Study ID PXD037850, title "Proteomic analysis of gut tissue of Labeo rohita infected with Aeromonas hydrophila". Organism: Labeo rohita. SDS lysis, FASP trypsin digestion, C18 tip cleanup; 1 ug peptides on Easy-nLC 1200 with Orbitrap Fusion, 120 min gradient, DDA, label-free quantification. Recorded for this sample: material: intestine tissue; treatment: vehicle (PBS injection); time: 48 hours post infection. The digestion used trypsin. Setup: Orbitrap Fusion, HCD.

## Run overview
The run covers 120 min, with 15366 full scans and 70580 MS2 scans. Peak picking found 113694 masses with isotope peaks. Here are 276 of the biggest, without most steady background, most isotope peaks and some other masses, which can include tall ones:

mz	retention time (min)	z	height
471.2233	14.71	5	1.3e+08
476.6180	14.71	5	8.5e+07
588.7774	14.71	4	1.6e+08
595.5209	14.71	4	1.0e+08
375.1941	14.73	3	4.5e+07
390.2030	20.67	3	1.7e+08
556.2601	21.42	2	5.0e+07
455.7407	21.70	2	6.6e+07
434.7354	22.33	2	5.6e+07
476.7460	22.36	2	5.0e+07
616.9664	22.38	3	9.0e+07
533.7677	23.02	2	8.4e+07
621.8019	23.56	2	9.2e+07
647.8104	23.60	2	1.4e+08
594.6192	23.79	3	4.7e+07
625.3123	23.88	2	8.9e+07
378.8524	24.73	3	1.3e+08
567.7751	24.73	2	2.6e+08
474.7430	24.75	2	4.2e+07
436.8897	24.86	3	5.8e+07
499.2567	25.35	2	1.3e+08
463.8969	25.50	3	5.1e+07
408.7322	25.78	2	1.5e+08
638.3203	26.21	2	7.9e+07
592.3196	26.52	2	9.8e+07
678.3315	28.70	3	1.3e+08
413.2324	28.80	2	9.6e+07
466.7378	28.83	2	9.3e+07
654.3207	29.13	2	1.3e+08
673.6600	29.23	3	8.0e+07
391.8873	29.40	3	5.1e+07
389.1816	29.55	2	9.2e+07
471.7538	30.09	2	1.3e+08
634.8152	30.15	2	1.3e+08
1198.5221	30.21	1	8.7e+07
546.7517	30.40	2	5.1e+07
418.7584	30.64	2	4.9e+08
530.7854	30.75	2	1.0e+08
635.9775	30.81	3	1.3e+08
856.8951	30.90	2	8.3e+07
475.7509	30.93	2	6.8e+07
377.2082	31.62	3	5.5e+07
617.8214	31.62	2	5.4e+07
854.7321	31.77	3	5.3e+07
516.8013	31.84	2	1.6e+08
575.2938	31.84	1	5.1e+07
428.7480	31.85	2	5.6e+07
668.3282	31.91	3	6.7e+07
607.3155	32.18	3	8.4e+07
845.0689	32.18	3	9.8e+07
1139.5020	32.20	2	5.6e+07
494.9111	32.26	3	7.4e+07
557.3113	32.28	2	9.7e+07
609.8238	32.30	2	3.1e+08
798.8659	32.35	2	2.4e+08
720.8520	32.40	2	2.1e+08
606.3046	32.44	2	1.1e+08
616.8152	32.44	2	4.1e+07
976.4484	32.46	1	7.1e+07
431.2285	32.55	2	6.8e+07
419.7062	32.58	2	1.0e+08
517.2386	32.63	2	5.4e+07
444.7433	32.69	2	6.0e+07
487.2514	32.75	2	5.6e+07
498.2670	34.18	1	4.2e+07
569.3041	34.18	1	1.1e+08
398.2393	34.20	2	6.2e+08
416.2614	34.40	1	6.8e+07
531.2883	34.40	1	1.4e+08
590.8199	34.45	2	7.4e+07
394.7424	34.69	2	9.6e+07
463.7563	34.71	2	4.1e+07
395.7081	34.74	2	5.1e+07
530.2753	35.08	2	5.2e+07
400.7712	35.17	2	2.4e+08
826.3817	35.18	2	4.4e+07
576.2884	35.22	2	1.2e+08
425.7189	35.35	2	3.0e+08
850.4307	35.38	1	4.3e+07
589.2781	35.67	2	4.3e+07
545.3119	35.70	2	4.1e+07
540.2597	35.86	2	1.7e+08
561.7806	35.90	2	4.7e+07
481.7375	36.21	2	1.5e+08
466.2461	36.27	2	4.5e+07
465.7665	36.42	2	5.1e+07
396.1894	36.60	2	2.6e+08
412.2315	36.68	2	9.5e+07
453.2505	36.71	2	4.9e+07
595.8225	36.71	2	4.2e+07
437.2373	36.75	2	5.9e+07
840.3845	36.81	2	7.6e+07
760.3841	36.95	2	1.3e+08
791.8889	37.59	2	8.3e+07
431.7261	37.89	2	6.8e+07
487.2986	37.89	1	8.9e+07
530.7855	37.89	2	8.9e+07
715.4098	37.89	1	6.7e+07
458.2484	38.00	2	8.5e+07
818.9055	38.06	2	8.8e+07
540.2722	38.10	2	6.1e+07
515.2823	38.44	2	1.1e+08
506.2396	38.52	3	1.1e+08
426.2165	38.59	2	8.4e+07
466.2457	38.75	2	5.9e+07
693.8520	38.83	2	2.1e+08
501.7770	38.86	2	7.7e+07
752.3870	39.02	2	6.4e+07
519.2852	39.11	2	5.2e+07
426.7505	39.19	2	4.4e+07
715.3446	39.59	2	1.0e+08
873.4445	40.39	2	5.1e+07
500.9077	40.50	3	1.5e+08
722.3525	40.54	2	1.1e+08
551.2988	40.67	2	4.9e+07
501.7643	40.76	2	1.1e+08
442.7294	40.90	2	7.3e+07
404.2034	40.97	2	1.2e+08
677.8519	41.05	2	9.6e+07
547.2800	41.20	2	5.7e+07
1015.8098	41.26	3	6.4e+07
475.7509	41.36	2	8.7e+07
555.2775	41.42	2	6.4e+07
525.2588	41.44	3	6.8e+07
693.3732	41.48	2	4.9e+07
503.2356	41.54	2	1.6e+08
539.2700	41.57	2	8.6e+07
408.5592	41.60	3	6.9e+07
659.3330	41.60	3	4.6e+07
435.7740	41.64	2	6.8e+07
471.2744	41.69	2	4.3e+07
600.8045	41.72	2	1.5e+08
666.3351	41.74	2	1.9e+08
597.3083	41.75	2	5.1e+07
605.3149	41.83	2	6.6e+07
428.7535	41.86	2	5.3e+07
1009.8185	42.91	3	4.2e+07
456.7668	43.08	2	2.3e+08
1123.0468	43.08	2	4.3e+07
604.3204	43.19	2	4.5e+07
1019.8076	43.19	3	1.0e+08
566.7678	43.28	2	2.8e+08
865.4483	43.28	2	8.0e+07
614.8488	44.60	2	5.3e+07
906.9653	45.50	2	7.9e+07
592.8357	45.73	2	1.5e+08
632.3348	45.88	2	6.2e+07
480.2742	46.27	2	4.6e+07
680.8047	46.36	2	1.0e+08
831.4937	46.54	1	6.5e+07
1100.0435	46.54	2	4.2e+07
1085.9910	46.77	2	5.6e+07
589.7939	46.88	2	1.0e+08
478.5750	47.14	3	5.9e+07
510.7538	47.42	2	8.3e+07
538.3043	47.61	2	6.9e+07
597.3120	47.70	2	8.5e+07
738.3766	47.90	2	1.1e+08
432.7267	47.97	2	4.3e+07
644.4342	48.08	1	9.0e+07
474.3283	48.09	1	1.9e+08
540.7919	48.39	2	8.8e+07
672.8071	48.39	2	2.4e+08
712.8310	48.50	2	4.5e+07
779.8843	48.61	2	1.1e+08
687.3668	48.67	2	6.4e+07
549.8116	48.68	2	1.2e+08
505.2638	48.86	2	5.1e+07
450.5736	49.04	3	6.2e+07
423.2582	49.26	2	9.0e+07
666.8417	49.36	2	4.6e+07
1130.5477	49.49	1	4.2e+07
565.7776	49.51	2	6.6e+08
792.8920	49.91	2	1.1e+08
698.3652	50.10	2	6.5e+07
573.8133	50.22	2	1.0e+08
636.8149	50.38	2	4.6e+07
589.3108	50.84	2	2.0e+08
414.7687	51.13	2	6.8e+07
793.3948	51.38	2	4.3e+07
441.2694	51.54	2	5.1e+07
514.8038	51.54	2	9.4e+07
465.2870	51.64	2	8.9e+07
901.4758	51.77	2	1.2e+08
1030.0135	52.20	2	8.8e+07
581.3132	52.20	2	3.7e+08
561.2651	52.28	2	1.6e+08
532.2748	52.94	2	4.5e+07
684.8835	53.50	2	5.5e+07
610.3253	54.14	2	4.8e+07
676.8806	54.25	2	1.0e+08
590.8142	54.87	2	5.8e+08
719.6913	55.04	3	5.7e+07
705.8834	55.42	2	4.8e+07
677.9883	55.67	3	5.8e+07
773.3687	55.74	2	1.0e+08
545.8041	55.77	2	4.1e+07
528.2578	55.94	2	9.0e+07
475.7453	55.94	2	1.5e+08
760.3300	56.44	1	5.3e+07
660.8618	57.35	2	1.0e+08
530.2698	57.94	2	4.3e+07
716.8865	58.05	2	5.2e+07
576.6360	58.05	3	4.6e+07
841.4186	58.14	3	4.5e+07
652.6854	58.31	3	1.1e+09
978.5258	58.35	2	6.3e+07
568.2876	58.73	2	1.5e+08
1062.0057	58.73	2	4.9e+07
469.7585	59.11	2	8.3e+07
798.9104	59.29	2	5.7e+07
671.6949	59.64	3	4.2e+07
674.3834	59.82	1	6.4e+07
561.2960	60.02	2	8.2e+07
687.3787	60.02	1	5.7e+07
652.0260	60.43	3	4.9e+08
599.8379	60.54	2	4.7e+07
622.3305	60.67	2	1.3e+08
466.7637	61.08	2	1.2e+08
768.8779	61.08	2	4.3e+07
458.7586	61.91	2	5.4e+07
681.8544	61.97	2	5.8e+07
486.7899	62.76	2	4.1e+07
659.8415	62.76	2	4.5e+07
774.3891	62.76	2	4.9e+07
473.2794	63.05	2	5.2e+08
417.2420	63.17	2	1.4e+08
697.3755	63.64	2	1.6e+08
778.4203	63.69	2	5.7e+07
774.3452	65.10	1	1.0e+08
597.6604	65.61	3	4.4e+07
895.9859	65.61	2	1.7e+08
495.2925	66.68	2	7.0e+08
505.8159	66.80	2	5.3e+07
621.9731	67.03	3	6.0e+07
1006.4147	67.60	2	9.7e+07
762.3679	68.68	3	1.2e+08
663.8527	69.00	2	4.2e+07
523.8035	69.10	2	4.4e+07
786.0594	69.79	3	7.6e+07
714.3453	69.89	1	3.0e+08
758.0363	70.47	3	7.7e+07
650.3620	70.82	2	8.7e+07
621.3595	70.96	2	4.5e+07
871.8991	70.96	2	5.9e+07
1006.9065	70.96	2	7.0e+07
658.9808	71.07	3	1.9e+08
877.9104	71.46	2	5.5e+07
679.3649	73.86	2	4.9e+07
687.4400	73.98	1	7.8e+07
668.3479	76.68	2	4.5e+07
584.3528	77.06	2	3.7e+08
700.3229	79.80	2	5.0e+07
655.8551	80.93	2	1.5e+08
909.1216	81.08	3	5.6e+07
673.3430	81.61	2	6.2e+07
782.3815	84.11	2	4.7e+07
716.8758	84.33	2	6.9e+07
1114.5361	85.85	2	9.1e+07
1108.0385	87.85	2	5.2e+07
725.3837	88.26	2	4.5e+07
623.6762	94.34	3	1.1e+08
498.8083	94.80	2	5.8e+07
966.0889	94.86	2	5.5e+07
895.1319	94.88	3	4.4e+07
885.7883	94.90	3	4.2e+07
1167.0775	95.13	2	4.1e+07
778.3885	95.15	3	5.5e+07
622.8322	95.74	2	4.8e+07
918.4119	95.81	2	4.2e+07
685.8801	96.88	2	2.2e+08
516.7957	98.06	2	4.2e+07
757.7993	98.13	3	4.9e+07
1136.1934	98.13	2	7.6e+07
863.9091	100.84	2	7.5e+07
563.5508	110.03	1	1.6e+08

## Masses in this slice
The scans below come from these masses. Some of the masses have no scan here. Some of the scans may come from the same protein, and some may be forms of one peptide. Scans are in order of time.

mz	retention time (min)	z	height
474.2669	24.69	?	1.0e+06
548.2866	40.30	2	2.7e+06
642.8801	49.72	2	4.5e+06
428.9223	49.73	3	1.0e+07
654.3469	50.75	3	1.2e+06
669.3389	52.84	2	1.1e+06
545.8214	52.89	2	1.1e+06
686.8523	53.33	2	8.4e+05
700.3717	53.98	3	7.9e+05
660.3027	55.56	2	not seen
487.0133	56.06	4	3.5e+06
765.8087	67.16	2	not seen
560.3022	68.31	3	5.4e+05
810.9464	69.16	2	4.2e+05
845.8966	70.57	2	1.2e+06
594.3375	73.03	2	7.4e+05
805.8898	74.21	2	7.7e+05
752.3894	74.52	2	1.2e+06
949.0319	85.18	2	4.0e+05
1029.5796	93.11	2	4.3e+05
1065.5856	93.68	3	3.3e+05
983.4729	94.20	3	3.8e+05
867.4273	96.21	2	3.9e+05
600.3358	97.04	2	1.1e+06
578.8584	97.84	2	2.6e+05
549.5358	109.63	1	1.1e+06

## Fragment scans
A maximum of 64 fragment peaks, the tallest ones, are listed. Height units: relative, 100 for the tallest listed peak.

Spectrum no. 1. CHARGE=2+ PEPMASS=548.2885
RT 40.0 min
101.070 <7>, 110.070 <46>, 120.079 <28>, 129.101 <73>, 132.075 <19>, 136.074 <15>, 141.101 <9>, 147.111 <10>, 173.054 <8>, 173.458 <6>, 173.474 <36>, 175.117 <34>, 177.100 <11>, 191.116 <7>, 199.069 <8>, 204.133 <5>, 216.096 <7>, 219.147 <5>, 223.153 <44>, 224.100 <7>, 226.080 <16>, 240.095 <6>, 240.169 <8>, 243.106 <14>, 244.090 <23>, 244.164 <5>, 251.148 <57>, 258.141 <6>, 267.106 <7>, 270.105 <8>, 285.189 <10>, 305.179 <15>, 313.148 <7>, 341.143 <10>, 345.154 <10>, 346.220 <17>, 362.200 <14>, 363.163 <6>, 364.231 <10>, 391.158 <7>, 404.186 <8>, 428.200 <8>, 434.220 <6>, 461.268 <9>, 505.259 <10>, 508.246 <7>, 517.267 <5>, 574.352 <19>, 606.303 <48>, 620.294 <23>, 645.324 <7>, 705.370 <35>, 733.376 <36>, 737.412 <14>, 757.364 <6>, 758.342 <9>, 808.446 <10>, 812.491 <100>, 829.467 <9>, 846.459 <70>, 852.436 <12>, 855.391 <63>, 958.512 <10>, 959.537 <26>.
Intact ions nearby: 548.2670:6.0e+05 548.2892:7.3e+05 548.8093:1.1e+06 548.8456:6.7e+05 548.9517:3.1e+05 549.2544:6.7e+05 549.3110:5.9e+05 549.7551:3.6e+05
Match: ESAAYLVSQK [high, 90%]
Source protein: Nap-like protein (ROHU_018877, A0A498N4U5)
What each peak is:
ion	m/z
y1-H2O	129.10
y5	574.35
imm Y	136.07
y6	737.41
y3	362.20
b4-H2O	341.14
y1	147.11
y7	808.45
y4	461.27
b3-H2O	270.11
b2-H2O	199.07
imm Q	101.07
y2-NH3	258.14
Probable second peptide in the scan: GDAFVTAETGK, 2+, precursor 548.27. Ions: b2 173.05, y2 204.13, b3 244.09, y3 305.18, b4 391.16, y4 434.22, y5 505.26, y6 606.30, y7 705.37, y8 852.44

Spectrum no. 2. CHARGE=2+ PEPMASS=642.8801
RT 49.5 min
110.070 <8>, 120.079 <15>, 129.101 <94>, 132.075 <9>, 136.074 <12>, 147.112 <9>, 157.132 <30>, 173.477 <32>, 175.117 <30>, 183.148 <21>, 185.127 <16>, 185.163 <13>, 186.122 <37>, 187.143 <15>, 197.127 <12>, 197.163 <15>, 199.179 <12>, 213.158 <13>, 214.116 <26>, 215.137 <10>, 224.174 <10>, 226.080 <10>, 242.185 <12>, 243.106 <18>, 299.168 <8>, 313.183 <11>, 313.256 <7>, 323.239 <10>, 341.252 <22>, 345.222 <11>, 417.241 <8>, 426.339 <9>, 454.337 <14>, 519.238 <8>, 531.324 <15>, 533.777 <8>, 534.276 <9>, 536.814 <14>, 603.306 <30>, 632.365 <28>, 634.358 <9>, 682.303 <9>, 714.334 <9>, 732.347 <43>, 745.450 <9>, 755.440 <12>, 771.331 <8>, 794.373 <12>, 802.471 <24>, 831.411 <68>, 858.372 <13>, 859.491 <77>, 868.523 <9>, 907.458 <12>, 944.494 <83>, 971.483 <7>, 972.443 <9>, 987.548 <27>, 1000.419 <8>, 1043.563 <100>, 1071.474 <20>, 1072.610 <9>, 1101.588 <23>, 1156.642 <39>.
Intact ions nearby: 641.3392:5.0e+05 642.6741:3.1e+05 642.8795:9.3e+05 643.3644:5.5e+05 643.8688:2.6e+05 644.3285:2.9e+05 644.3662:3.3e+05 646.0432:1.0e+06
Match: KLVIVEGELER [very high, 99%]
Source protein: Tropomyosin alpha-1 chain (ROHU_019143, A0A498LB17)
What each peak is:
ion	m/z
y9	1043.56
y8	944.49
y7	831.41
y6	732.35
y10	1156.64
y1	175.12
y5	603.31
b3	341.25
b4	454.34
b2	242.19
b2-H2O	224.17
b3-H2O	323.24
a4	426.34
parent-NH3 2+	634.36
y6-H2O	714.33
y3	417.24
a3	313.26

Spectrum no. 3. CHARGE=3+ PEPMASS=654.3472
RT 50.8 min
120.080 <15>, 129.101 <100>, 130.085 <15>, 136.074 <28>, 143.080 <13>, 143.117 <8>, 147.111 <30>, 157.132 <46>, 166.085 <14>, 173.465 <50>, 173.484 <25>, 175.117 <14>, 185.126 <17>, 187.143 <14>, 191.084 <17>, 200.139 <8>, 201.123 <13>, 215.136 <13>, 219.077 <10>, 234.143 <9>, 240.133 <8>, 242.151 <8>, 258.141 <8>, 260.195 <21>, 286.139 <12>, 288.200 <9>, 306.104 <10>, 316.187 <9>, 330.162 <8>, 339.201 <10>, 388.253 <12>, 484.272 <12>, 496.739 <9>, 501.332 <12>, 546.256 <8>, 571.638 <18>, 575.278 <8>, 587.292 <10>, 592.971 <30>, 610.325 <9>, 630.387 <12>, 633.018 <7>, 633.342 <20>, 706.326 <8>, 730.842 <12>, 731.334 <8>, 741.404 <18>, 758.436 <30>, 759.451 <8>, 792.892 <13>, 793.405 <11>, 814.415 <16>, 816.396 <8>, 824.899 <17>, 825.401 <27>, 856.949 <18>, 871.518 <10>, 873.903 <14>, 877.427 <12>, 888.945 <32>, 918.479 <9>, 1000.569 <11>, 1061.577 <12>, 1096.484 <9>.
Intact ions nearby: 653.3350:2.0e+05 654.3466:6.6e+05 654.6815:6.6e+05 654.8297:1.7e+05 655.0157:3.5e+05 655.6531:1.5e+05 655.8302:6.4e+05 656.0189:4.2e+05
Match: ALKDEEKM(+15.99)EIQEIQLK [low, 50%]; ALKDEEKM(+15.99)ELQEIQLK [low, 50%]
Source protein: Tropomyosin alpha-1 chain (ROHU_019143, A0A498LB17)
What each peak is (first sequence):
ion	m/z
y1-H2O	129.10
a2	157.13
y14 2+	888.95
y1	147.11
y14 3+	592.97
y6	758.44
y13 2+ iso1	825.40
y2	260.20
y6-NH3	741.40
y14-CH4SO 2+	856.95
y13 2+	824.90
b2	185.13
b7	814.42
y1-NH3	130.09
y3	388.25
b12 2+	730.84
y4	501.33
int. IQEI	484.27
y8	1000.57
y7	871.52
y13-NH3 2+	816.40

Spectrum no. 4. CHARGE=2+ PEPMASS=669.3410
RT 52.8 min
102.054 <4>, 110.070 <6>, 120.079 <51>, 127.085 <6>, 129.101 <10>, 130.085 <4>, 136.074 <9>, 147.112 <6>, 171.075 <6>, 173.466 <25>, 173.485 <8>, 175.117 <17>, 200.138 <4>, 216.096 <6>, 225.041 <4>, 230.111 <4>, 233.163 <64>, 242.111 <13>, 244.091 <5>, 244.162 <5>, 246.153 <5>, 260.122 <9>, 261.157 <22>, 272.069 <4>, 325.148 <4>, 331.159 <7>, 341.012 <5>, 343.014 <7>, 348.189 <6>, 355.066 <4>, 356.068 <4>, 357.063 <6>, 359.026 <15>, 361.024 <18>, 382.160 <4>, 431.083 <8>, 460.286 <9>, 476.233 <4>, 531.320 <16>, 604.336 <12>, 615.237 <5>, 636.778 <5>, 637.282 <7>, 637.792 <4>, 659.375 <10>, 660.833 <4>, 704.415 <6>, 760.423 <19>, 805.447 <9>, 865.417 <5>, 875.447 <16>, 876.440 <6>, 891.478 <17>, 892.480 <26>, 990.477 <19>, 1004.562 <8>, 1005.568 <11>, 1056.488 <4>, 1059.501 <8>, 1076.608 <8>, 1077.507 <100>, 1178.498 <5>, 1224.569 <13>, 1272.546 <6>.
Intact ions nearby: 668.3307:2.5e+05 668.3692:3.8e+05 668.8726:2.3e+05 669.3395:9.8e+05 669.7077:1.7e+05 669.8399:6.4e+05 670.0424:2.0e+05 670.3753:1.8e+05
Match: LFSDDTQATIAR [very high, 99%]
Source protein: E3 UFM1-protein ligase 1 (ROHU_009243, A0A498MAA7)
What each peak is:
ion	m/z
y10	1077.51
a2	233.16
imm F	120.08
b2	261.16
y7	760.42
y9	990.48
y1	175.12
y5	531.32
y8	875.45
y11	1224.57
y6	659.38
y4	460.29
y10-H2O	1059.50
b3	348.19
y2	246.15
int. TQ	230.11
Probable second peptide in the scan: TSAALSTVGTAISR, 2+, precursor 667.87. Ions: b3 260.12, b4 331.16, y6 604.34, y9 891.48, y10 1004.56

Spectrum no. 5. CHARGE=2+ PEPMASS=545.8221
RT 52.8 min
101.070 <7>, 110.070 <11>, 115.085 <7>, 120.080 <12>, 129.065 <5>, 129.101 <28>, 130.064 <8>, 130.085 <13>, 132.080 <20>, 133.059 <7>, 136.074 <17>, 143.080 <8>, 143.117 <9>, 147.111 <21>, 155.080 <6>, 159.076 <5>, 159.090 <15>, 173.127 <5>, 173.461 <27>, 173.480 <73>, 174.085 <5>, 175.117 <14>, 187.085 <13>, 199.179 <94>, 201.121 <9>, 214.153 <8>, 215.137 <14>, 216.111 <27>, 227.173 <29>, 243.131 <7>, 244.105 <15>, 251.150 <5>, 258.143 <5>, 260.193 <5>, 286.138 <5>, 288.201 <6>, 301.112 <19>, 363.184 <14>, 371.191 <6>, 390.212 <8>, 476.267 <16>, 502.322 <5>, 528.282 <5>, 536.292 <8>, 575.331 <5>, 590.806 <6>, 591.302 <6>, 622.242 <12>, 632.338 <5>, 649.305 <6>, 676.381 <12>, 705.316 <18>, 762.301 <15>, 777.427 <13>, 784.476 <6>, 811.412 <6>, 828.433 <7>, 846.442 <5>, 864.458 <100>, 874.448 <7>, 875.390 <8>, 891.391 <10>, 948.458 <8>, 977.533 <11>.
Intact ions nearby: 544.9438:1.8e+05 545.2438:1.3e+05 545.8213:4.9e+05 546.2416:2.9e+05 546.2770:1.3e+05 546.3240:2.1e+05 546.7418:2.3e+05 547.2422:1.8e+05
Match: LLSTTVLSEK [very high, 99%]
Source protein: E3 UFM1-protein ligase 1 (ROHU_009243, A0A498MAA7)
What each peak is:
ion	m/z
y8	864.46
a2	199.18
b2	227.17
y1-H2O	129.10
y1	147.11
y4	476.27
y3	363.18
y7	777.43
y1-NH3	130.09
y6	676.38
y9	977.53
y8-H2O	846.44
y2-H2O	258.14
y5	575.33

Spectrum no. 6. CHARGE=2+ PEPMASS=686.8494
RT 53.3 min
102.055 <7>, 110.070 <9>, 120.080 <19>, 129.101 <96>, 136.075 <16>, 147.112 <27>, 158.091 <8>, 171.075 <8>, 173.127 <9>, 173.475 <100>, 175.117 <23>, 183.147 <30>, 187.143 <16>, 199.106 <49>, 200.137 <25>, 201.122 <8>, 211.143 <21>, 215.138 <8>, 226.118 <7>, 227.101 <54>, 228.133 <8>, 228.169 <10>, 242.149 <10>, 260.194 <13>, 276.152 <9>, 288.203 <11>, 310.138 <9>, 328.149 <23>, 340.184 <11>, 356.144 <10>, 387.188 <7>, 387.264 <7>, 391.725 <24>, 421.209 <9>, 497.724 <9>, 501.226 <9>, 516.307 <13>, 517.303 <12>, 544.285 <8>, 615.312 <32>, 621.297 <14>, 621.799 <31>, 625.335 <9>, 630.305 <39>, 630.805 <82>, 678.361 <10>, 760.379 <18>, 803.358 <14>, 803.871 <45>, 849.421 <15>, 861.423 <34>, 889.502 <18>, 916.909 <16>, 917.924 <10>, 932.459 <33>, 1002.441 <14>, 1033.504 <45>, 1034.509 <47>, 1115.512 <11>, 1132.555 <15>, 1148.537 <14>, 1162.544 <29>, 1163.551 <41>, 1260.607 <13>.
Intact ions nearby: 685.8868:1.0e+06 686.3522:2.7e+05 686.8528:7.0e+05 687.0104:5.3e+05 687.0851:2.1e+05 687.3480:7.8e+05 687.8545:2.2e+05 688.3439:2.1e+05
Match: LPETATEDEVLR [very high, 99%]
Source protein: C-1-tetrahydrofolate synthase, cytoplasmic (ROHU_003371, A0A498NW54)
What each peak is:
ion	m/z
y9 iso1	1034.51
y9	1033.50
y10 iso1	1163.55
y11 2+	630.31
y7	861.42
y8	932.46
y11-NH3 2+	621.80
a2	183.15
y10	1162.54
int. PET	328.15
y1	175.12
b2	211.14
y6	760.38
y11-H2O 2+	621.30
y4	516.31
y2	288.20
b3	340.18
int. PET-H2O	310.14
y1-NH3	158.09
imm E	102.06
y3	387.26

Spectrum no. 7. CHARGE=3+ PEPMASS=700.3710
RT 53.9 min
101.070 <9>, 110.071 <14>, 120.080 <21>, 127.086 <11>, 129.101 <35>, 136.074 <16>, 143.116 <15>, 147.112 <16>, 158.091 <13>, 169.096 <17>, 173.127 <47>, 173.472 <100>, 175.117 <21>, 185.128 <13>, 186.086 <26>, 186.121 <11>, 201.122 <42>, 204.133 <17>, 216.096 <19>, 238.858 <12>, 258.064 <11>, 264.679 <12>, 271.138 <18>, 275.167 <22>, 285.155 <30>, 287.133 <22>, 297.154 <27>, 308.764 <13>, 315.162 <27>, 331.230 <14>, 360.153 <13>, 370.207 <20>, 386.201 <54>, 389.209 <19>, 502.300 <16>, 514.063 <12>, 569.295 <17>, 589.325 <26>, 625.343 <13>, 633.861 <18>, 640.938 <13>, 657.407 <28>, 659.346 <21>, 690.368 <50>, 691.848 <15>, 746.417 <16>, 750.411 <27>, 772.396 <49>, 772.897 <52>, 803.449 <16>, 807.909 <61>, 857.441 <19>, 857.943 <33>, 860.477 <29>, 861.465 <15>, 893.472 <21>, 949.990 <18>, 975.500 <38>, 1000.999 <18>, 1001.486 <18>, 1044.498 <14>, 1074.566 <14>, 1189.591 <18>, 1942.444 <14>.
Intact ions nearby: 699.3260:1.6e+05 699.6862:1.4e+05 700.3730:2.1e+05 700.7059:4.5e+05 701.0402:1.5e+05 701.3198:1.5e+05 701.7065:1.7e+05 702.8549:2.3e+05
Match: VTNAVAPEKDVDGLTSINAGK [very high, 99%]
Source protein: C-1-tetrahydrofolate synthase, cytoplasmic (ROHU_003371, A0A498NW54)
What each peak is:
ion	m/z
y16 2+	807.91
b4	386.20
y15 2+ iso1	772.90
y7	690.37
y15 2+	772.40
a2	173.13
b2	201.12
y10	975.50
y1-H2O	129.10
y17 2+ iso1	857.94
int. NAV	285.16
y9	860.48
b3-H2O	297.15
b3	315.16
y6	589.33
int. NA	186.09
y3	275.17
int. TNA	287.13
y13 2+	659.35
b9-NH3	893.47
y17 2+	857.44
int. TN	216.10
y4	389.21
y19 2+	949.99
y12	1189.59
y2	204.13
int. AP	169.10
y5	502.30
y1	147.11
y8	803.45
y11	1074.57
int. NA-CO	158.09
y2-H2O	186.12

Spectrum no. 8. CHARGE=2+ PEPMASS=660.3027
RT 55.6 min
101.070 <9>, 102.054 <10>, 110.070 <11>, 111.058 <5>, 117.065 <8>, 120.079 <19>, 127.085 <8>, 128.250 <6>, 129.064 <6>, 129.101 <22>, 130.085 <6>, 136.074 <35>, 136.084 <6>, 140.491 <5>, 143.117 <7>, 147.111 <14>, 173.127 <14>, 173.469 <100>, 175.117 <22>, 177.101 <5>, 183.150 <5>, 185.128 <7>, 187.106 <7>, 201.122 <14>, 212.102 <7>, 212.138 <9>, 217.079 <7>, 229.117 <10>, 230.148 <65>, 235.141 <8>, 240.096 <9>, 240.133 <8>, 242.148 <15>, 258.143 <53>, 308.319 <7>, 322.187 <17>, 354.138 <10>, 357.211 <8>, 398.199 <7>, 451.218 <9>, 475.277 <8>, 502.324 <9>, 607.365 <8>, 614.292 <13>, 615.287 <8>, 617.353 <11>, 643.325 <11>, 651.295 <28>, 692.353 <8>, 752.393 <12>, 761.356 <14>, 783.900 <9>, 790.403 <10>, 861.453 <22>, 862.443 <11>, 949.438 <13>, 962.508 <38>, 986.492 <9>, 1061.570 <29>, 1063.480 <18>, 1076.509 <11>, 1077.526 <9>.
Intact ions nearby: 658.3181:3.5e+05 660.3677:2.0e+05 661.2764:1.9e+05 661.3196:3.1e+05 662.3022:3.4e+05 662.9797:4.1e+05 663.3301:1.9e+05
Match: QQNSTFYEFR [high, 90%]
Source protein: Nap-like protein (ROHU_018877, A0A498N4U5)
What each peak is:
ion	m/z
imm Y	136.07
parent-H2O 2+	651.30
y1	175.12
imm F	120.08
y8	1063.48
y2	322.19
y5	761.36
y4	614.29
y7	949.44
b3-NH3	354.14
imm E	102.05
a1	101.07
b2-NH3	240.10

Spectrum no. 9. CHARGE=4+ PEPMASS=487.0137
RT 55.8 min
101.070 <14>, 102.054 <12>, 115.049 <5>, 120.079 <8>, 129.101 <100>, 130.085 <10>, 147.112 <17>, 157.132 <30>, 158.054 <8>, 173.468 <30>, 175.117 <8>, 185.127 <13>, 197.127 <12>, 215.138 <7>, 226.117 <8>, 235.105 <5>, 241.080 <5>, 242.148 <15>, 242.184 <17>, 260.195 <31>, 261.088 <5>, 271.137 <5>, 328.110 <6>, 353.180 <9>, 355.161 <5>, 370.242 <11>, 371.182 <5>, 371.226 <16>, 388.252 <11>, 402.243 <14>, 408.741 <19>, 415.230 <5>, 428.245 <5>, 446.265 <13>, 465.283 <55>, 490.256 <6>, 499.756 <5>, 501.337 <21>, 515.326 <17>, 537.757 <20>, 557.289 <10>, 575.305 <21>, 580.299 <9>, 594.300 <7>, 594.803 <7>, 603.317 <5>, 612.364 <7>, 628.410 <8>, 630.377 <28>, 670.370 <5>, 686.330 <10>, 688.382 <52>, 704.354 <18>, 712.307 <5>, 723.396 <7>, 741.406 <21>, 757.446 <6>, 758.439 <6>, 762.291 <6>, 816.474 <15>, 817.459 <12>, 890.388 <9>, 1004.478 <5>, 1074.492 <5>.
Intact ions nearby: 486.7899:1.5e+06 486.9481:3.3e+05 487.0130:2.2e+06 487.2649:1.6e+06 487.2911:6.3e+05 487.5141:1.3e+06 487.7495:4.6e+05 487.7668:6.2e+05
Match: ALKDEEKMEIQEIQLK [low, 50%]; ALKDEEKMELQEIQLK [low, 50%]
Source protein: Tropomyosin alpha-1 chain (ROHU_019143, A0A498LB17)
What each peak is (first sequence):
ion	m/z
y1-H2O	129.10
y2	260.20
a2	157.13
y5	630.38
y4	501.34
y6-NH3	741.41
b9 2+	537.76
y1	147.11
y2-H2O	242.18
y3-NH3	371.23
imm Q	101.07
b2	185.13
imm E	102.05
y3	388.25
y3-H2O	370.24
b6	686.33
b5	557.29
y1-NH3	130.09
y5-H2O	612.36
b10 2+ iso1	594.80
b10 2+	594.30
y6	758.44
b4	428.25

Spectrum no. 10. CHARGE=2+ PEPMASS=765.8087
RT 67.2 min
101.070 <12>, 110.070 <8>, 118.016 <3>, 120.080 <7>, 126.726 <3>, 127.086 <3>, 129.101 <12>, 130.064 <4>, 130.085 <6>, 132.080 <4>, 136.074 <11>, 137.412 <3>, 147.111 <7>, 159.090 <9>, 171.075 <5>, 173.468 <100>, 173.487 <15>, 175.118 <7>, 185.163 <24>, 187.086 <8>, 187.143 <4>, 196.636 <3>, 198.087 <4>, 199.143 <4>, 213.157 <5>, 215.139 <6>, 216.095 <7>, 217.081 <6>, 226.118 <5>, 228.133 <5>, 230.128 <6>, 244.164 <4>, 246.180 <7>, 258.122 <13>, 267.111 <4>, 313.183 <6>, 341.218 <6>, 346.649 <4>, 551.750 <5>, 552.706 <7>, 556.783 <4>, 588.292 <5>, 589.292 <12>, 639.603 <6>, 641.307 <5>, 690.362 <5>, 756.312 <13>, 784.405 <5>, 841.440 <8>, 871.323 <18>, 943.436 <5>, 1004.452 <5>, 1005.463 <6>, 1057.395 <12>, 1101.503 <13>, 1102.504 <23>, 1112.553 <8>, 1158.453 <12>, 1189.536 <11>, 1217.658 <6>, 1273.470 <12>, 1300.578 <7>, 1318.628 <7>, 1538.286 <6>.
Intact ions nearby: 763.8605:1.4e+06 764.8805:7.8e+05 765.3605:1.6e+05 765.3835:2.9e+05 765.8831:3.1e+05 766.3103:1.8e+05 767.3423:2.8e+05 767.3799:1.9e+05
Match: AWDTWDSYC(+57.02)NGR [very high, 99%]
Source protein: lysozyme (ROHU_020580, A0A498N261)
What each peak is:
ion	m/z
y7	871.32
b2	258.12
y6	756.31
y10	1273.47
y9	1158.45
y8	1057.40
imm Y	136.07
imm W	159.09
y1	175.12
a2	230.13

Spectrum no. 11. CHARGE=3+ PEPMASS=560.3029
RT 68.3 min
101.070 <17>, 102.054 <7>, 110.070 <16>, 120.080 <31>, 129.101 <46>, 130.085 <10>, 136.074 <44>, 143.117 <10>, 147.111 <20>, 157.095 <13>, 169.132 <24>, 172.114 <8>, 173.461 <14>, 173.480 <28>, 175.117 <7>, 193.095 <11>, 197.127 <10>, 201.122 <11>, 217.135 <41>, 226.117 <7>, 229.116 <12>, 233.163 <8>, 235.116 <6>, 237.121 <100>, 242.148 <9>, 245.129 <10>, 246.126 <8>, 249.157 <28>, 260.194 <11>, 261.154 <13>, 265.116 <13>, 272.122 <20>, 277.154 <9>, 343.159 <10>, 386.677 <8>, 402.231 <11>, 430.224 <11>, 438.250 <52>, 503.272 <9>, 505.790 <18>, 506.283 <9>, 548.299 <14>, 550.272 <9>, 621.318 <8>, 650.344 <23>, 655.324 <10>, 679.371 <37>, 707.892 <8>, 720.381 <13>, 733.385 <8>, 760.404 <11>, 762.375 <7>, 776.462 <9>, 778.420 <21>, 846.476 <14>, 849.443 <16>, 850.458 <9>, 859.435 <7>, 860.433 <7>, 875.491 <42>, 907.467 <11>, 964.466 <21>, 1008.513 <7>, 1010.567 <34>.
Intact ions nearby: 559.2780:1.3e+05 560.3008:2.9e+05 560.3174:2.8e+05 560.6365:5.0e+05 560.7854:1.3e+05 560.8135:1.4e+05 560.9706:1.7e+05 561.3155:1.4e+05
Match: TYYIQPHLNAAFLK [high, 90%]
Source protein: Nap-like protein (ROHU_018877, A0A498N4U5)
What each peak is:
ion	m/z
a2	237.12
y1-H2O	129.10
imm Y	136.07
y9	1010.57
imm F	120.08
y1	147.11
y9 2+	505.79
imm Q	101.07
imm H	110.07
b2	265.12
y2	260.19
y1-NH3	130.09
y7	776.46
y12 2+	707.89

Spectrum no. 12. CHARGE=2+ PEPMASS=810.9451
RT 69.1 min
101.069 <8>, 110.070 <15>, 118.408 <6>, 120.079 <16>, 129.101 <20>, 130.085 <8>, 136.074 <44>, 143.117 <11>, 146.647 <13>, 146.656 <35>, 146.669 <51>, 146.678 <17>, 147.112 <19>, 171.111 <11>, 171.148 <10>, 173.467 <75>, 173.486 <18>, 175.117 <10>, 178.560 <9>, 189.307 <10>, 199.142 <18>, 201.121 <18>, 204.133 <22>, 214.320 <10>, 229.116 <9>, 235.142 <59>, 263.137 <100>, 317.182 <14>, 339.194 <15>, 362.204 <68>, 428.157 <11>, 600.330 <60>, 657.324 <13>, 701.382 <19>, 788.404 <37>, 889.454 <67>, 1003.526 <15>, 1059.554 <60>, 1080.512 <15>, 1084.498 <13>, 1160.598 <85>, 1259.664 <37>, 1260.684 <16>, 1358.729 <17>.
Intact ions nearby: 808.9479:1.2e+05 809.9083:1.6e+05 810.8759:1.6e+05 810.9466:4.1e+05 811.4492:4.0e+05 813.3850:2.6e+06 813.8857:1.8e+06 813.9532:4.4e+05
Match: YVVVTGITSTPLGEGK [very high, 99%]
Source protein: C-1-tetrahydrofolate synthase, cytoplasmic (ROHU_003371, A0A498NW54)
What each peak is:
ion	m/z
b2	263.14
y12	1160.60
b3	362.20
y9	889.45
y11	1059.55
y6	600.33
a2	235.14
imm Y	136.07
y8	788.40
y13	1259.66
y2	204.13
y1-H2O	129.10
y1	147.11
y7	701.38
int. VT	201.12
int. VV	199.14
y14	1358.73
b10-H2O	1003.53
int. GI	171.11
int. GI-CO	143.12
int. VV-CO	171.15
y1-NH3	130.09

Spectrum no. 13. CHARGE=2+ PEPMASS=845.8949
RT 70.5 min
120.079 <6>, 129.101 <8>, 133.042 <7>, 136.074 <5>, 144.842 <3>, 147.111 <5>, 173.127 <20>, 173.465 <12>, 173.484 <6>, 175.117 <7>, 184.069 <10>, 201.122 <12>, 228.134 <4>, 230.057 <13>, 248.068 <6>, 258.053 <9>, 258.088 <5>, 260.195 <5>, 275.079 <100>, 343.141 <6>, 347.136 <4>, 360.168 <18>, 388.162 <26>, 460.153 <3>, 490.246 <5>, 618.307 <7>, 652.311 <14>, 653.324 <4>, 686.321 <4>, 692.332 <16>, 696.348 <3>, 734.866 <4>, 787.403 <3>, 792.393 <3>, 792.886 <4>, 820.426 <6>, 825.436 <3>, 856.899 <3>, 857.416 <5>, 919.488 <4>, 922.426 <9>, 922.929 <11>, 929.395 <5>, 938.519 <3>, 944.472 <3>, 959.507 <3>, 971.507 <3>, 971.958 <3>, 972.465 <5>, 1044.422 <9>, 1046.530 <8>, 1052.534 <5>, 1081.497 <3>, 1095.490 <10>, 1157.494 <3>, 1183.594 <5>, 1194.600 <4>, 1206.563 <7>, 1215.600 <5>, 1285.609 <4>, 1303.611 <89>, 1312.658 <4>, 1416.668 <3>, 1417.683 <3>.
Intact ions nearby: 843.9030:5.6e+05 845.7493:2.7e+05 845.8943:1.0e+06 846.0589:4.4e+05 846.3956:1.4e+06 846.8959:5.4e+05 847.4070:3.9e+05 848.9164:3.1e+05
Match: C(+57.02)NIPC(+57.02)SDLLQDDLK [very high, 99%]
Source protein: lysozyme (ROHU_020580, A0A498N261)
What each peak is:
ion	m/z
b2	275.08
y11	1303.61
b3	388.16
a3	360.17
y11 2+	652.31
int. C(+57.02)S-H2O	230.06
b2-NH3	258.05
y9	1046.53
y1-H2O	129.10
a1	133.04
y5	618.31
y10	1206.56
int. C(+57.02)S	248.07
y1	147.11
y4	490.25
y2	260.20
int. PC(+57.02)	258.09
y11-H2O	1285.61
int. NI	228.13
y8	959.51

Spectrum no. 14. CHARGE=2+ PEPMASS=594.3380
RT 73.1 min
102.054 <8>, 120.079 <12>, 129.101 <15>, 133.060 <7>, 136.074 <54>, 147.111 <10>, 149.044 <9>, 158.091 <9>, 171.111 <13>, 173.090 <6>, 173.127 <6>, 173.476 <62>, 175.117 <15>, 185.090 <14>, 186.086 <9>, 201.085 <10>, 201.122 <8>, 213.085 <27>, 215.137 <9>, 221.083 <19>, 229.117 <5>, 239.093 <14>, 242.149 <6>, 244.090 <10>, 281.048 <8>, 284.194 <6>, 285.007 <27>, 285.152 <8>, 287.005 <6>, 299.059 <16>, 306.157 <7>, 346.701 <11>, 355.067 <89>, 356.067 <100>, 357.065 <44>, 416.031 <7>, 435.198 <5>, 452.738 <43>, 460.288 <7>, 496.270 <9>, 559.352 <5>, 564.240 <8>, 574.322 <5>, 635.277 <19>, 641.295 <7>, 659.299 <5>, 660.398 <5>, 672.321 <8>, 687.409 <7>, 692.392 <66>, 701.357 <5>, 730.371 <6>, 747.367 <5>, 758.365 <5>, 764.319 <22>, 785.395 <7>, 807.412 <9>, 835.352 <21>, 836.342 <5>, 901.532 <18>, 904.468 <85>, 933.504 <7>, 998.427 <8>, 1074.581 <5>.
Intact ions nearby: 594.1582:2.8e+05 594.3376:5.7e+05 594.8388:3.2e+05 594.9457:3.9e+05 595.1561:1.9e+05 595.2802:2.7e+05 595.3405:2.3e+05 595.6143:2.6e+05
Match: LGIPDPVSYVK [very high, 99%]
Source protein: E3 UFM1-protein ligase 1 (ROHU_009243, A0A498MAA7)
What each peak is:
ion	m/z
y8	904.47
b7	692.39
imm Y	136.07
y8 2+	452.74
y1-H2O	129.10
b2	171.11
y6 2+	346.70
y1	147.11
y7	807.41
b5	496.27
b3	284.19
int. PDPVSY	659.30
y10	1074.58

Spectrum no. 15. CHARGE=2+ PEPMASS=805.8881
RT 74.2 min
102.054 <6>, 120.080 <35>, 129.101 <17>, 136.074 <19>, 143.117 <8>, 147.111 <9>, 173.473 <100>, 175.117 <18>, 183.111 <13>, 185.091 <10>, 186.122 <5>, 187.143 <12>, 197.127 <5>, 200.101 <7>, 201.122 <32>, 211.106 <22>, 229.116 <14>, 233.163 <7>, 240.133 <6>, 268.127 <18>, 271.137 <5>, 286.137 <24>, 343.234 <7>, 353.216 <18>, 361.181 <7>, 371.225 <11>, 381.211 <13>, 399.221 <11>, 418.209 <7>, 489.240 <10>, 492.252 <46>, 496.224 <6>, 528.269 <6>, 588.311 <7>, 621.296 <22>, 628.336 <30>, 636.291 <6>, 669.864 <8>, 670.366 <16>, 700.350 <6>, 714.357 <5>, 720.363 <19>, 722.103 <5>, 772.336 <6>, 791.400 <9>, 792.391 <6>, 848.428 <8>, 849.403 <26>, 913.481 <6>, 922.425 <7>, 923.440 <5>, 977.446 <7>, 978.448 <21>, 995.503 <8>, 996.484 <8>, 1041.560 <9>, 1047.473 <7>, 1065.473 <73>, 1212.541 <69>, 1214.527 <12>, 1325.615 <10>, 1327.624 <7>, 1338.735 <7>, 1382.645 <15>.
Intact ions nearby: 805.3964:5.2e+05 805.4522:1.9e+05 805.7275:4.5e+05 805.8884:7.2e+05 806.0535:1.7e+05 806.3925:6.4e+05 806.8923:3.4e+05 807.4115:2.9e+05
Match: EVGLFSEEVEPYGR [very high, 99%]
Source protein: C-1-tetrahydrofolate synthase, cytoplasmic (ROHU_003371, A0A498NW54)
What each peak is:
ion	m/z
y9	1065.47
y10	1212.54
y4	492.25
imm F	120.08
a2	201.12
y7	849.40
b3	286.14
y5	621.30
b2-H2O	211.11
y8	978.45
y6	720.36
imm Y	136.07
b3-H2O	268.13
y1	175.12
y12	1382.65
b2	229.12
b4-H2O	381.21
b4	399.22
a4	371.23
y11	1325.62
y9-H2O	1047.47
a1	102.05

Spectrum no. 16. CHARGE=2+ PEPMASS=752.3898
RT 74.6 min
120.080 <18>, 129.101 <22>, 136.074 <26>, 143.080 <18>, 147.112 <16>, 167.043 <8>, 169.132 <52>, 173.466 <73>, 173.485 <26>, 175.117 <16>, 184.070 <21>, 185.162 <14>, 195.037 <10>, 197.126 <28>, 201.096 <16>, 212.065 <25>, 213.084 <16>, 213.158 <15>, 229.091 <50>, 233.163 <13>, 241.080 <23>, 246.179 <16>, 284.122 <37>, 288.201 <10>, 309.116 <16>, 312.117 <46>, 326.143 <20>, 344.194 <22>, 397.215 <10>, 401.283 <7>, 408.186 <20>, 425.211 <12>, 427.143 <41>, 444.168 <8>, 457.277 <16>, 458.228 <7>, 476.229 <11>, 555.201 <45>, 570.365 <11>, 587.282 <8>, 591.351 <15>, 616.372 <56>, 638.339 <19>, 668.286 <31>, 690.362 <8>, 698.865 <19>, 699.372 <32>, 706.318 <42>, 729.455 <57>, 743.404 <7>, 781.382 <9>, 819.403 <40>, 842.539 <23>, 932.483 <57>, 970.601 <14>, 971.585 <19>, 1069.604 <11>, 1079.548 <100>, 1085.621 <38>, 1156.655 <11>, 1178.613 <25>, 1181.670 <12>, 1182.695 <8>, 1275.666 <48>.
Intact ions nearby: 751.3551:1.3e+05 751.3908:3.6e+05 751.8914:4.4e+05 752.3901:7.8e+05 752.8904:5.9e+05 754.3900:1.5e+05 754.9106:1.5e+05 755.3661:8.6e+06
Match: NNPVFLITEDDVK [very high, 99%]
Source protein: E3 UFM1-protein ligase 1 (ROHU_009243, A0A498MAA7)
What each peak is:
ion	m/z
y9	1079.55
y8	932.48
b2	229.09
y11	1275.67
y6	706.32
y7	819.40
b2-NH3	212.07
y10	1178.61
int. PVF	344.19
y1-H2O	129.10
b4-NH3	408.19
b3	326.14
y11 2+	638.34
imm F	120.08
int. PVFL	457.28
y1	147.11
a2	201.10
b3-NH3	309.12
y2	246.18
b4	425.21
y4	476.23
a4	397.22

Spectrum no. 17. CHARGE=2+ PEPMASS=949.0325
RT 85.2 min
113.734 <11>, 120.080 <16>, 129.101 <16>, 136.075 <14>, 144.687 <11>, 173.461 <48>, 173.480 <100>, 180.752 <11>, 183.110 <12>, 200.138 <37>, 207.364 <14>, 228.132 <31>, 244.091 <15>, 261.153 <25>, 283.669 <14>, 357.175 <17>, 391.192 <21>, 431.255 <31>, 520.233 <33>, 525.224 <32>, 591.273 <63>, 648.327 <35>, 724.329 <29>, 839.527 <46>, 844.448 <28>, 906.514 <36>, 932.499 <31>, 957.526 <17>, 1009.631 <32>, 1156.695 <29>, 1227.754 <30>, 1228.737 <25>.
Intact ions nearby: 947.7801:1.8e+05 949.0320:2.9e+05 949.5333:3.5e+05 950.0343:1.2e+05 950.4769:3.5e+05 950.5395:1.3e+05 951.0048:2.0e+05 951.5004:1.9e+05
Match: QVENAQAFGLPVIVAVNK [high, 90%]
Source protein: C-1-tetrahydrofolate synthase, cytoplasmic (ROHU_003371, A0A498NW54)
What each peak is:
ion	m/z
y8	839.53
a2	200.14
b5-NH3	525.22
y10	1009.63
y4	431.26
b2	228.13
y11	1156.70
y2	261.15
b3	357.18
y1-H2O	129.10
imm F	120.08

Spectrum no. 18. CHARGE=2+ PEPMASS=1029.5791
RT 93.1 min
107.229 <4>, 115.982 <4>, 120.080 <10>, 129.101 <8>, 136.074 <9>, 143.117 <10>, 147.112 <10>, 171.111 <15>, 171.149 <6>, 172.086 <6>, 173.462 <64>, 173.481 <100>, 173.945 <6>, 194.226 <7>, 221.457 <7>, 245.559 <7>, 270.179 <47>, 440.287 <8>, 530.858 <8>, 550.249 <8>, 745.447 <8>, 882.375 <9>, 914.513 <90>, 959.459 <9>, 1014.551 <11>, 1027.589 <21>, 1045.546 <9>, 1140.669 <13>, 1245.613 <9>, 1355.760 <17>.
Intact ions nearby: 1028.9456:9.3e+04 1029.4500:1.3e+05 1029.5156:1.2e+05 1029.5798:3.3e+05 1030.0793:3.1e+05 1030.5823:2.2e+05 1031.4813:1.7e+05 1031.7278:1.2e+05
Match: GIVVGGGYSQIIPLEEVSLK [high, 90%]
Source protein: C-1-tetrahydrofolate synthase, cytoplasmic (ROHU_003371, A0A498NW54)
What each peak is:
ion	m/z
y8	914.51
b3	270.18
y9	1027.59
y12	1355.76
b2	171.11
y10	1140.67
a2	143.12
y1	147.11
imm Y	136.07
y1-H2O	129.10

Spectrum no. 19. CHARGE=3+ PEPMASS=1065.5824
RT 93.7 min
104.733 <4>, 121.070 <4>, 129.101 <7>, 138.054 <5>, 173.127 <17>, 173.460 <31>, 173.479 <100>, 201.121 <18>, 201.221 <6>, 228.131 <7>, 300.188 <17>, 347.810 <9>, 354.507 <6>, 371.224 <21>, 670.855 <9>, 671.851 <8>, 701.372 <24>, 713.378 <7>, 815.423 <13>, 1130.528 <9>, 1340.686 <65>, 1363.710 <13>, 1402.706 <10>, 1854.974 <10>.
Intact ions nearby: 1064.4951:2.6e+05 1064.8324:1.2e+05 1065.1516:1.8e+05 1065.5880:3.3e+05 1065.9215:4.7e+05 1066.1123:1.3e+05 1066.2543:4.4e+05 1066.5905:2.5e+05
Match: SIVAVNENPAVHGLIVQLPLDSINPINTEK [low, 60%]; anything else [low, 40%]
Source protein: C-1-tetrahydrofolate synthase, cytoplasmic (ROHU_003371, A0A498NW54), if the peptide is right
What each peak is:
ion	m/z
y12	1340.69
y6	701.37
b4	371.22
b2	201.12
a2	173.13
b3	300.19
y7	815.42
y12 2+	670.86
int. VQ	228.13
y1-H2O	129.10
b7	713.38

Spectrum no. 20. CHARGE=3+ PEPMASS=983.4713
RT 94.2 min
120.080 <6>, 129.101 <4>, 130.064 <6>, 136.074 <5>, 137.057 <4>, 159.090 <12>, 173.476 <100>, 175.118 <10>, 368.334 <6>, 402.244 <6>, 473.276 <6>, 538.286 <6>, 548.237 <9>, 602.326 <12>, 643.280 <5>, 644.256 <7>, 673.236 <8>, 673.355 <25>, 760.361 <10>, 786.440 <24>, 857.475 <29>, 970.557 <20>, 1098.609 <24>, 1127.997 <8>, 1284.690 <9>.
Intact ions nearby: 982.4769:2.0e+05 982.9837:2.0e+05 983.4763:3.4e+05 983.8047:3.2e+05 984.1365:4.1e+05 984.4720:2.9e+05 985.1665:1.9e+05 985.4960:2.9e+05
Match: QAGAFDAVQC(+57.02)TNWSEGGAGALALAEAVQR [high, 90%]
Source protein: C-1-tetrahydrofolate synthase, cytoplasmic (ROHU_003371, A0A498NW54)
What each peak is:
ion	m/z
y8	857.48
y6	673.36
y11	1098.61
y7	786.44
y9	970.56
y5	602.33
imm W	159.09
y1	175.12
b8	760.36
b7-NH3	644.26
y3	402.24
y4	473.28
imm F	120.08
b7-H2O	643.28

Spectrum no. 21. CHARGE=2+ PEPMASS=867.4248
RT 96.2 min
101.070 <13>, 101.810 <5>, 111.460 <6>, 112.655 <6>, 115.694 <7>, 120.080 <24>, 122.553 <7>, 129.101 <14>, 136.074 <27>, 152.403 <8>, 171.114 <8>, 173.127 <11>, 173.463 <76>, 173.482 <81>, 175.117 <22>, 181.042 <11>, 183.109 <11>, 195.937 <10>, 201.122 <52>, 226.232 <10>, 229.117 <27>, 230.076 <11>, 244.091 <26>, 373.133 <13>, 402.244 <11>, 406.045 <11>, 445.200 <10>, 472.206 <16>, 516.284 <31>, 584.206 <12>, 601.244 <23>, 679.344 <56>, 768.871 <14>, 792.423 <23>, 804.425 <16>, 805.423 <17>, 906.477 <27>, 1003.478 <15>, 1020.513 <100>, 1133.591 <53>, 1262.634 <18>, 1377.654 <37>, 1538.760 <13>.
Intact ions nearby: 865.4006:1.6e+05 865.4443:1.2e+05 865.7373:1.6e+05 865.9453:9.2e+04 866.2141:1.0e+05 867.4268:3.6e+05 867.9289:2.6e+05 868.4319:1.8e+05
Match: DLQDEINNLYNNIR [very high, 99%]
Source protein: E3 UFM1-protein ligase 1 (ROHU_009243, A0A498MAA7)
What each peak is:
ion	m/z
y8	1020.51
y5	679.34
y9	1133.59
a2	201.12
y11	1377.65
y4	516.28
y7	906.48
imm Y	136.07
b2	229.12
int. QD	244.09
b5	601.24
y6	792.42
y1	175.12
y10	1262.63
b4	472.21
y8-NH3	1003.48
int. QDE	373.13
imm Q	101.07
b5-NH3	584.21
y3	402.24

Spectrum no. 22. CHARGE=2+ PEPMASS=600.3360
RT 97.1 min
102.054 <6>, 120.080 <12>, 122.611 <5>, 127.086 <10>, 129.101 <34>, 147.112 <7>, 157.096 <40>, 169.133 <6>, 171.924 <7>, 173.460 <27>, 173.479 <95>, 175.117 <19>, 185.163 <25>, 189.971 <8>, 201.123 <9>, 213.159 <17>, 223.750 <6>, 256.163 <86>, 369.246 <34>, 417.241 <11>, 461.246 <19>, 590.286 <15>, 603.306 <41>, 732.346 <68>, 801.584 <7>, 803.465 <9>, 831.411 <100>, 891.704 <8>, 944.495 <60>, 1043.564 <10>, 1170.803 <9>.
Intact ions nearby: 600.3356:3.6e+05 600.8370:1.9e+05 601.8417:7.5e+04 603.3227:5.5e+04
Against scan 2, this peptide measures about 85.09 Da lighter. Recurring here: that scan's y1, y3, y5, y6, y7, y8 and y9. Shifted by that mass: scan 2's b2 to 157.10 (b1 here), b3 to 256.16 (b2 here), b4 to 369.25 (b3 here).
Match: (+43.01)-LVIVEGELER [high, 90%]
Source protein: Tropomyosin alpha-1 chain (ROHU_019143, A0A498LB17)
What each peak is:
ion	m/z
y7	831.41
b2	256.16
y6	732.35
y8	944.50
y5	603.31
b1	157.10
a1	129.10
b3	369.25
int. VI-CO	185.16
y1	175.12
int. VI	213.16
y3	417.24
y9	1043.56
imm E	102.05

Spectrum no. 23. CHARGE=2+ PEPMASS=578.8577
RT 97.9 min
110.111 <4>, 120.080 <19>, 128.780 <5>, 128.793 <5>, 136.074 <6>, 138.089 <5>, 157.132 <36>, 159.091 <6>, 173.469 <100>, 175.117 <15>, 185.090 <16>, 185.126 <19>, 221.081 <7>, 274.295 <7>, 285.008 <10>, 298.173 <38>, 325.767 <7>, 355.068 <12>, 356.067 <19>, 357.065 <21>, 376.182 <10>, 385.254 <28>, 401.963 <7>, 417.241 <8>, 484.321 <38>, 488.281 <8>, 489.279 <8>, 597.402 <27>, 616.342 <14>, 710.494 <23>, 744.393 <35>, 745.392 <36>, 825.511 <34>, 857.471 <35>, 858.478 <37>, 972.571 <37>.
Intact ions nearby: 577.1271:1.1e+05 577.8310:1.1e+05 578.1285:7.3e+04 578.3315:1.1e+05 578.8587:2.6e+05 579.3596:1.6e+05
Match: ALFDLLVPLR [very high, 99%]
Source protein: C-1-tetrahydrofolate synthase, cytoplasmic (ROHU_003371, A0A498NW54)
What each peak is:
ion	m/z
y4	484.32
y8	972.57
a2	157.13
y7	825.51
y3	385.25
y5	597.40
y6	710.49
imm F	120.08
b2	185.13
y1	175.12
int. LFD	376.18

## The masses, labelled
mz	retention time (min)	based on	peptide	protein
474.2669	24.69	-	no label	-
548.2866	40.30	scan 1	ESAAYLVSQK	Nap-like protein (A0A498N4U5)
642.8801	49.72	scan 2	KLVIVEGELER	Tropomyosin alpha-1 chain (A0A498LB17)
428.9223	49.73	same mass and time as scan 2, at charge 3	KLVIVEGELER	Tropomyosin alpha-1 chain (A0A498LB17)
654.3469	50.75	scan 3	ALKDEEKM(+15.99)EIQEIQLK (I or L uncertain)	Tropomyosin alpha-1 chain (A0A498LB17)
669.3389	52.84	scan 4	LFSDDTQATIAR	E3 UFM1-protein ligase 1 (A0A498MAA7)
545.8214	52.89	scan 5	LLSTTVLSEK	E3 UFM1-protein ligase 1 (A0A498MAA7)
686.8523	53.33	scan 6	LPETATEDEVLR	C-1-tetrahydrofolate synthase, cytoplasmic (A0A498NW54)
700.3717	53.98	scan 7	VTNAVAPEKDVDGLTSINAGK	C-1-tetrahydrofolate synthase, cytoplasmic (A0A498NW54)
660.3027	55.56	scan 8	QQNSTFYEFR	Nap-like protein (A0A498N4U5)
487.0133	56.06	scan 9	ALKDEEKMEIQEIQLK (I or L uncertain)	Tropomyosin alpha-1 chain (A0A498LB17)
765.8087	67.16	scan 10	AWDTWDSYC(+57.02)NGR	lysozyme (A0A498N261)
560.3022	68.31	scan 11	TYYIQPHLNAAFLK	Nap-like protein (A0A498N4U5)
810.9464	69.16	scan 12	YVVVTGITSTPLGEGK	C-1-tetrahydrofolate synthase, cytoplasmic (A0A498NW54)
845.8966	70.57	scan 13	C(+57.02)NIPC(+57.02)SDLLQDDLK	lysozyme (A0A498N261)
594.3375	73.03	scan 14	LGIPDPVSYVK	E3 UFM1-protein ligase 1 (A0A498MAA7)
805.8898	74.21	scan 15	EVGLFSEEVEPYGR	C-1-tetrahydrofolate synthase, cytoplasmic (A0A498NW54)
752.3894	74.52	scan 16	NNPVFLITEDDVK	E3 UFM1-protein ligase 1 (A0A498MAA7)
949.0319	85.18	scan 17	QVENAQAFGLPVIVAVNK	C-1-tetrahydrofolate synthase, cytoplasmic (A0A498NW54)
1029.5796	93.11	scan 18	GIVVGGGYSQIIPLEEVSLK	C-1-tetrahydrofolate synthase, cytoplasmic (A0A498NW54)
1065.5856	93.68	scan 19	SIVAVNENPAVHGLIVQLPLDSINPINTEK (uncertain)	C-1-tetrahydrofolate synthase, cytoplasmic (A0A498NW54), if the peptide is right
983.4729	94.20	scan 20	QAGAFDAVQC(+57.02)TNWSEGGAGALALAEAVQR	C-1-tetrahydrofolate synthase, cytoplasmic (A0A498NW54)
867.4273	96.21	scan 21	DLQDEINNLYNNIR	E3 UFM1-protein ligase 1 (A0A498MAA7)
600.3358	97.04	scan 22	(+43.01)-LVIVEGELER	Tropomyosin alpha-1 chain (A0A498LB17)
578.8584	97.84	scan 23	ALFDLLVPLR	C-1-tetrahydrofolate synthase, cytoplasmic (A0A498NW54)
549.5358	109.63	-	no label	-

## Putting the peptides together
- Scans 1, 8 and 11: 3 peptides of Nap-like protein (ROHU_018877, A0A498N4U5). These scans cover residues 24-47 and 218-227 of its 240 residues.
- Scans 2, 3, 9 and 22: 3 peptides of Tropomyosin alpha-1 chain (ROHU_019143, A0A498LB17). These scans cover residues 98-113 and 132-142 of its 248 residues.
- Scans 4, 5, 14, 16 and 21: 5 peptides of E3 UFM1-protein ligase 1 (ROHU_009243, A0A498MAA7). These scans cover residues 275-285, 357-366, 389-401, 540-553 and 561-572 of its 794 residues.
- Scans 6, 7, 12, 15, 17, 18, 20 and 23: 8 peptides of C-1-tetrahydrofolate synthase, cytoplasmic (ROHU_003371, A0A498NW54). These scans cover residues 92-103, 134-154, 357-370, 391-406, 442-461, 494-503, 680-697 and 715-743 of its 855 residues. Scan 19 may belong here too.
- Scans 10 and 13: 2 peptides of lysozyme (ROHU_020580, A0A498N261). These scans cover residues 92-105 and 122-133 of its 146 residues.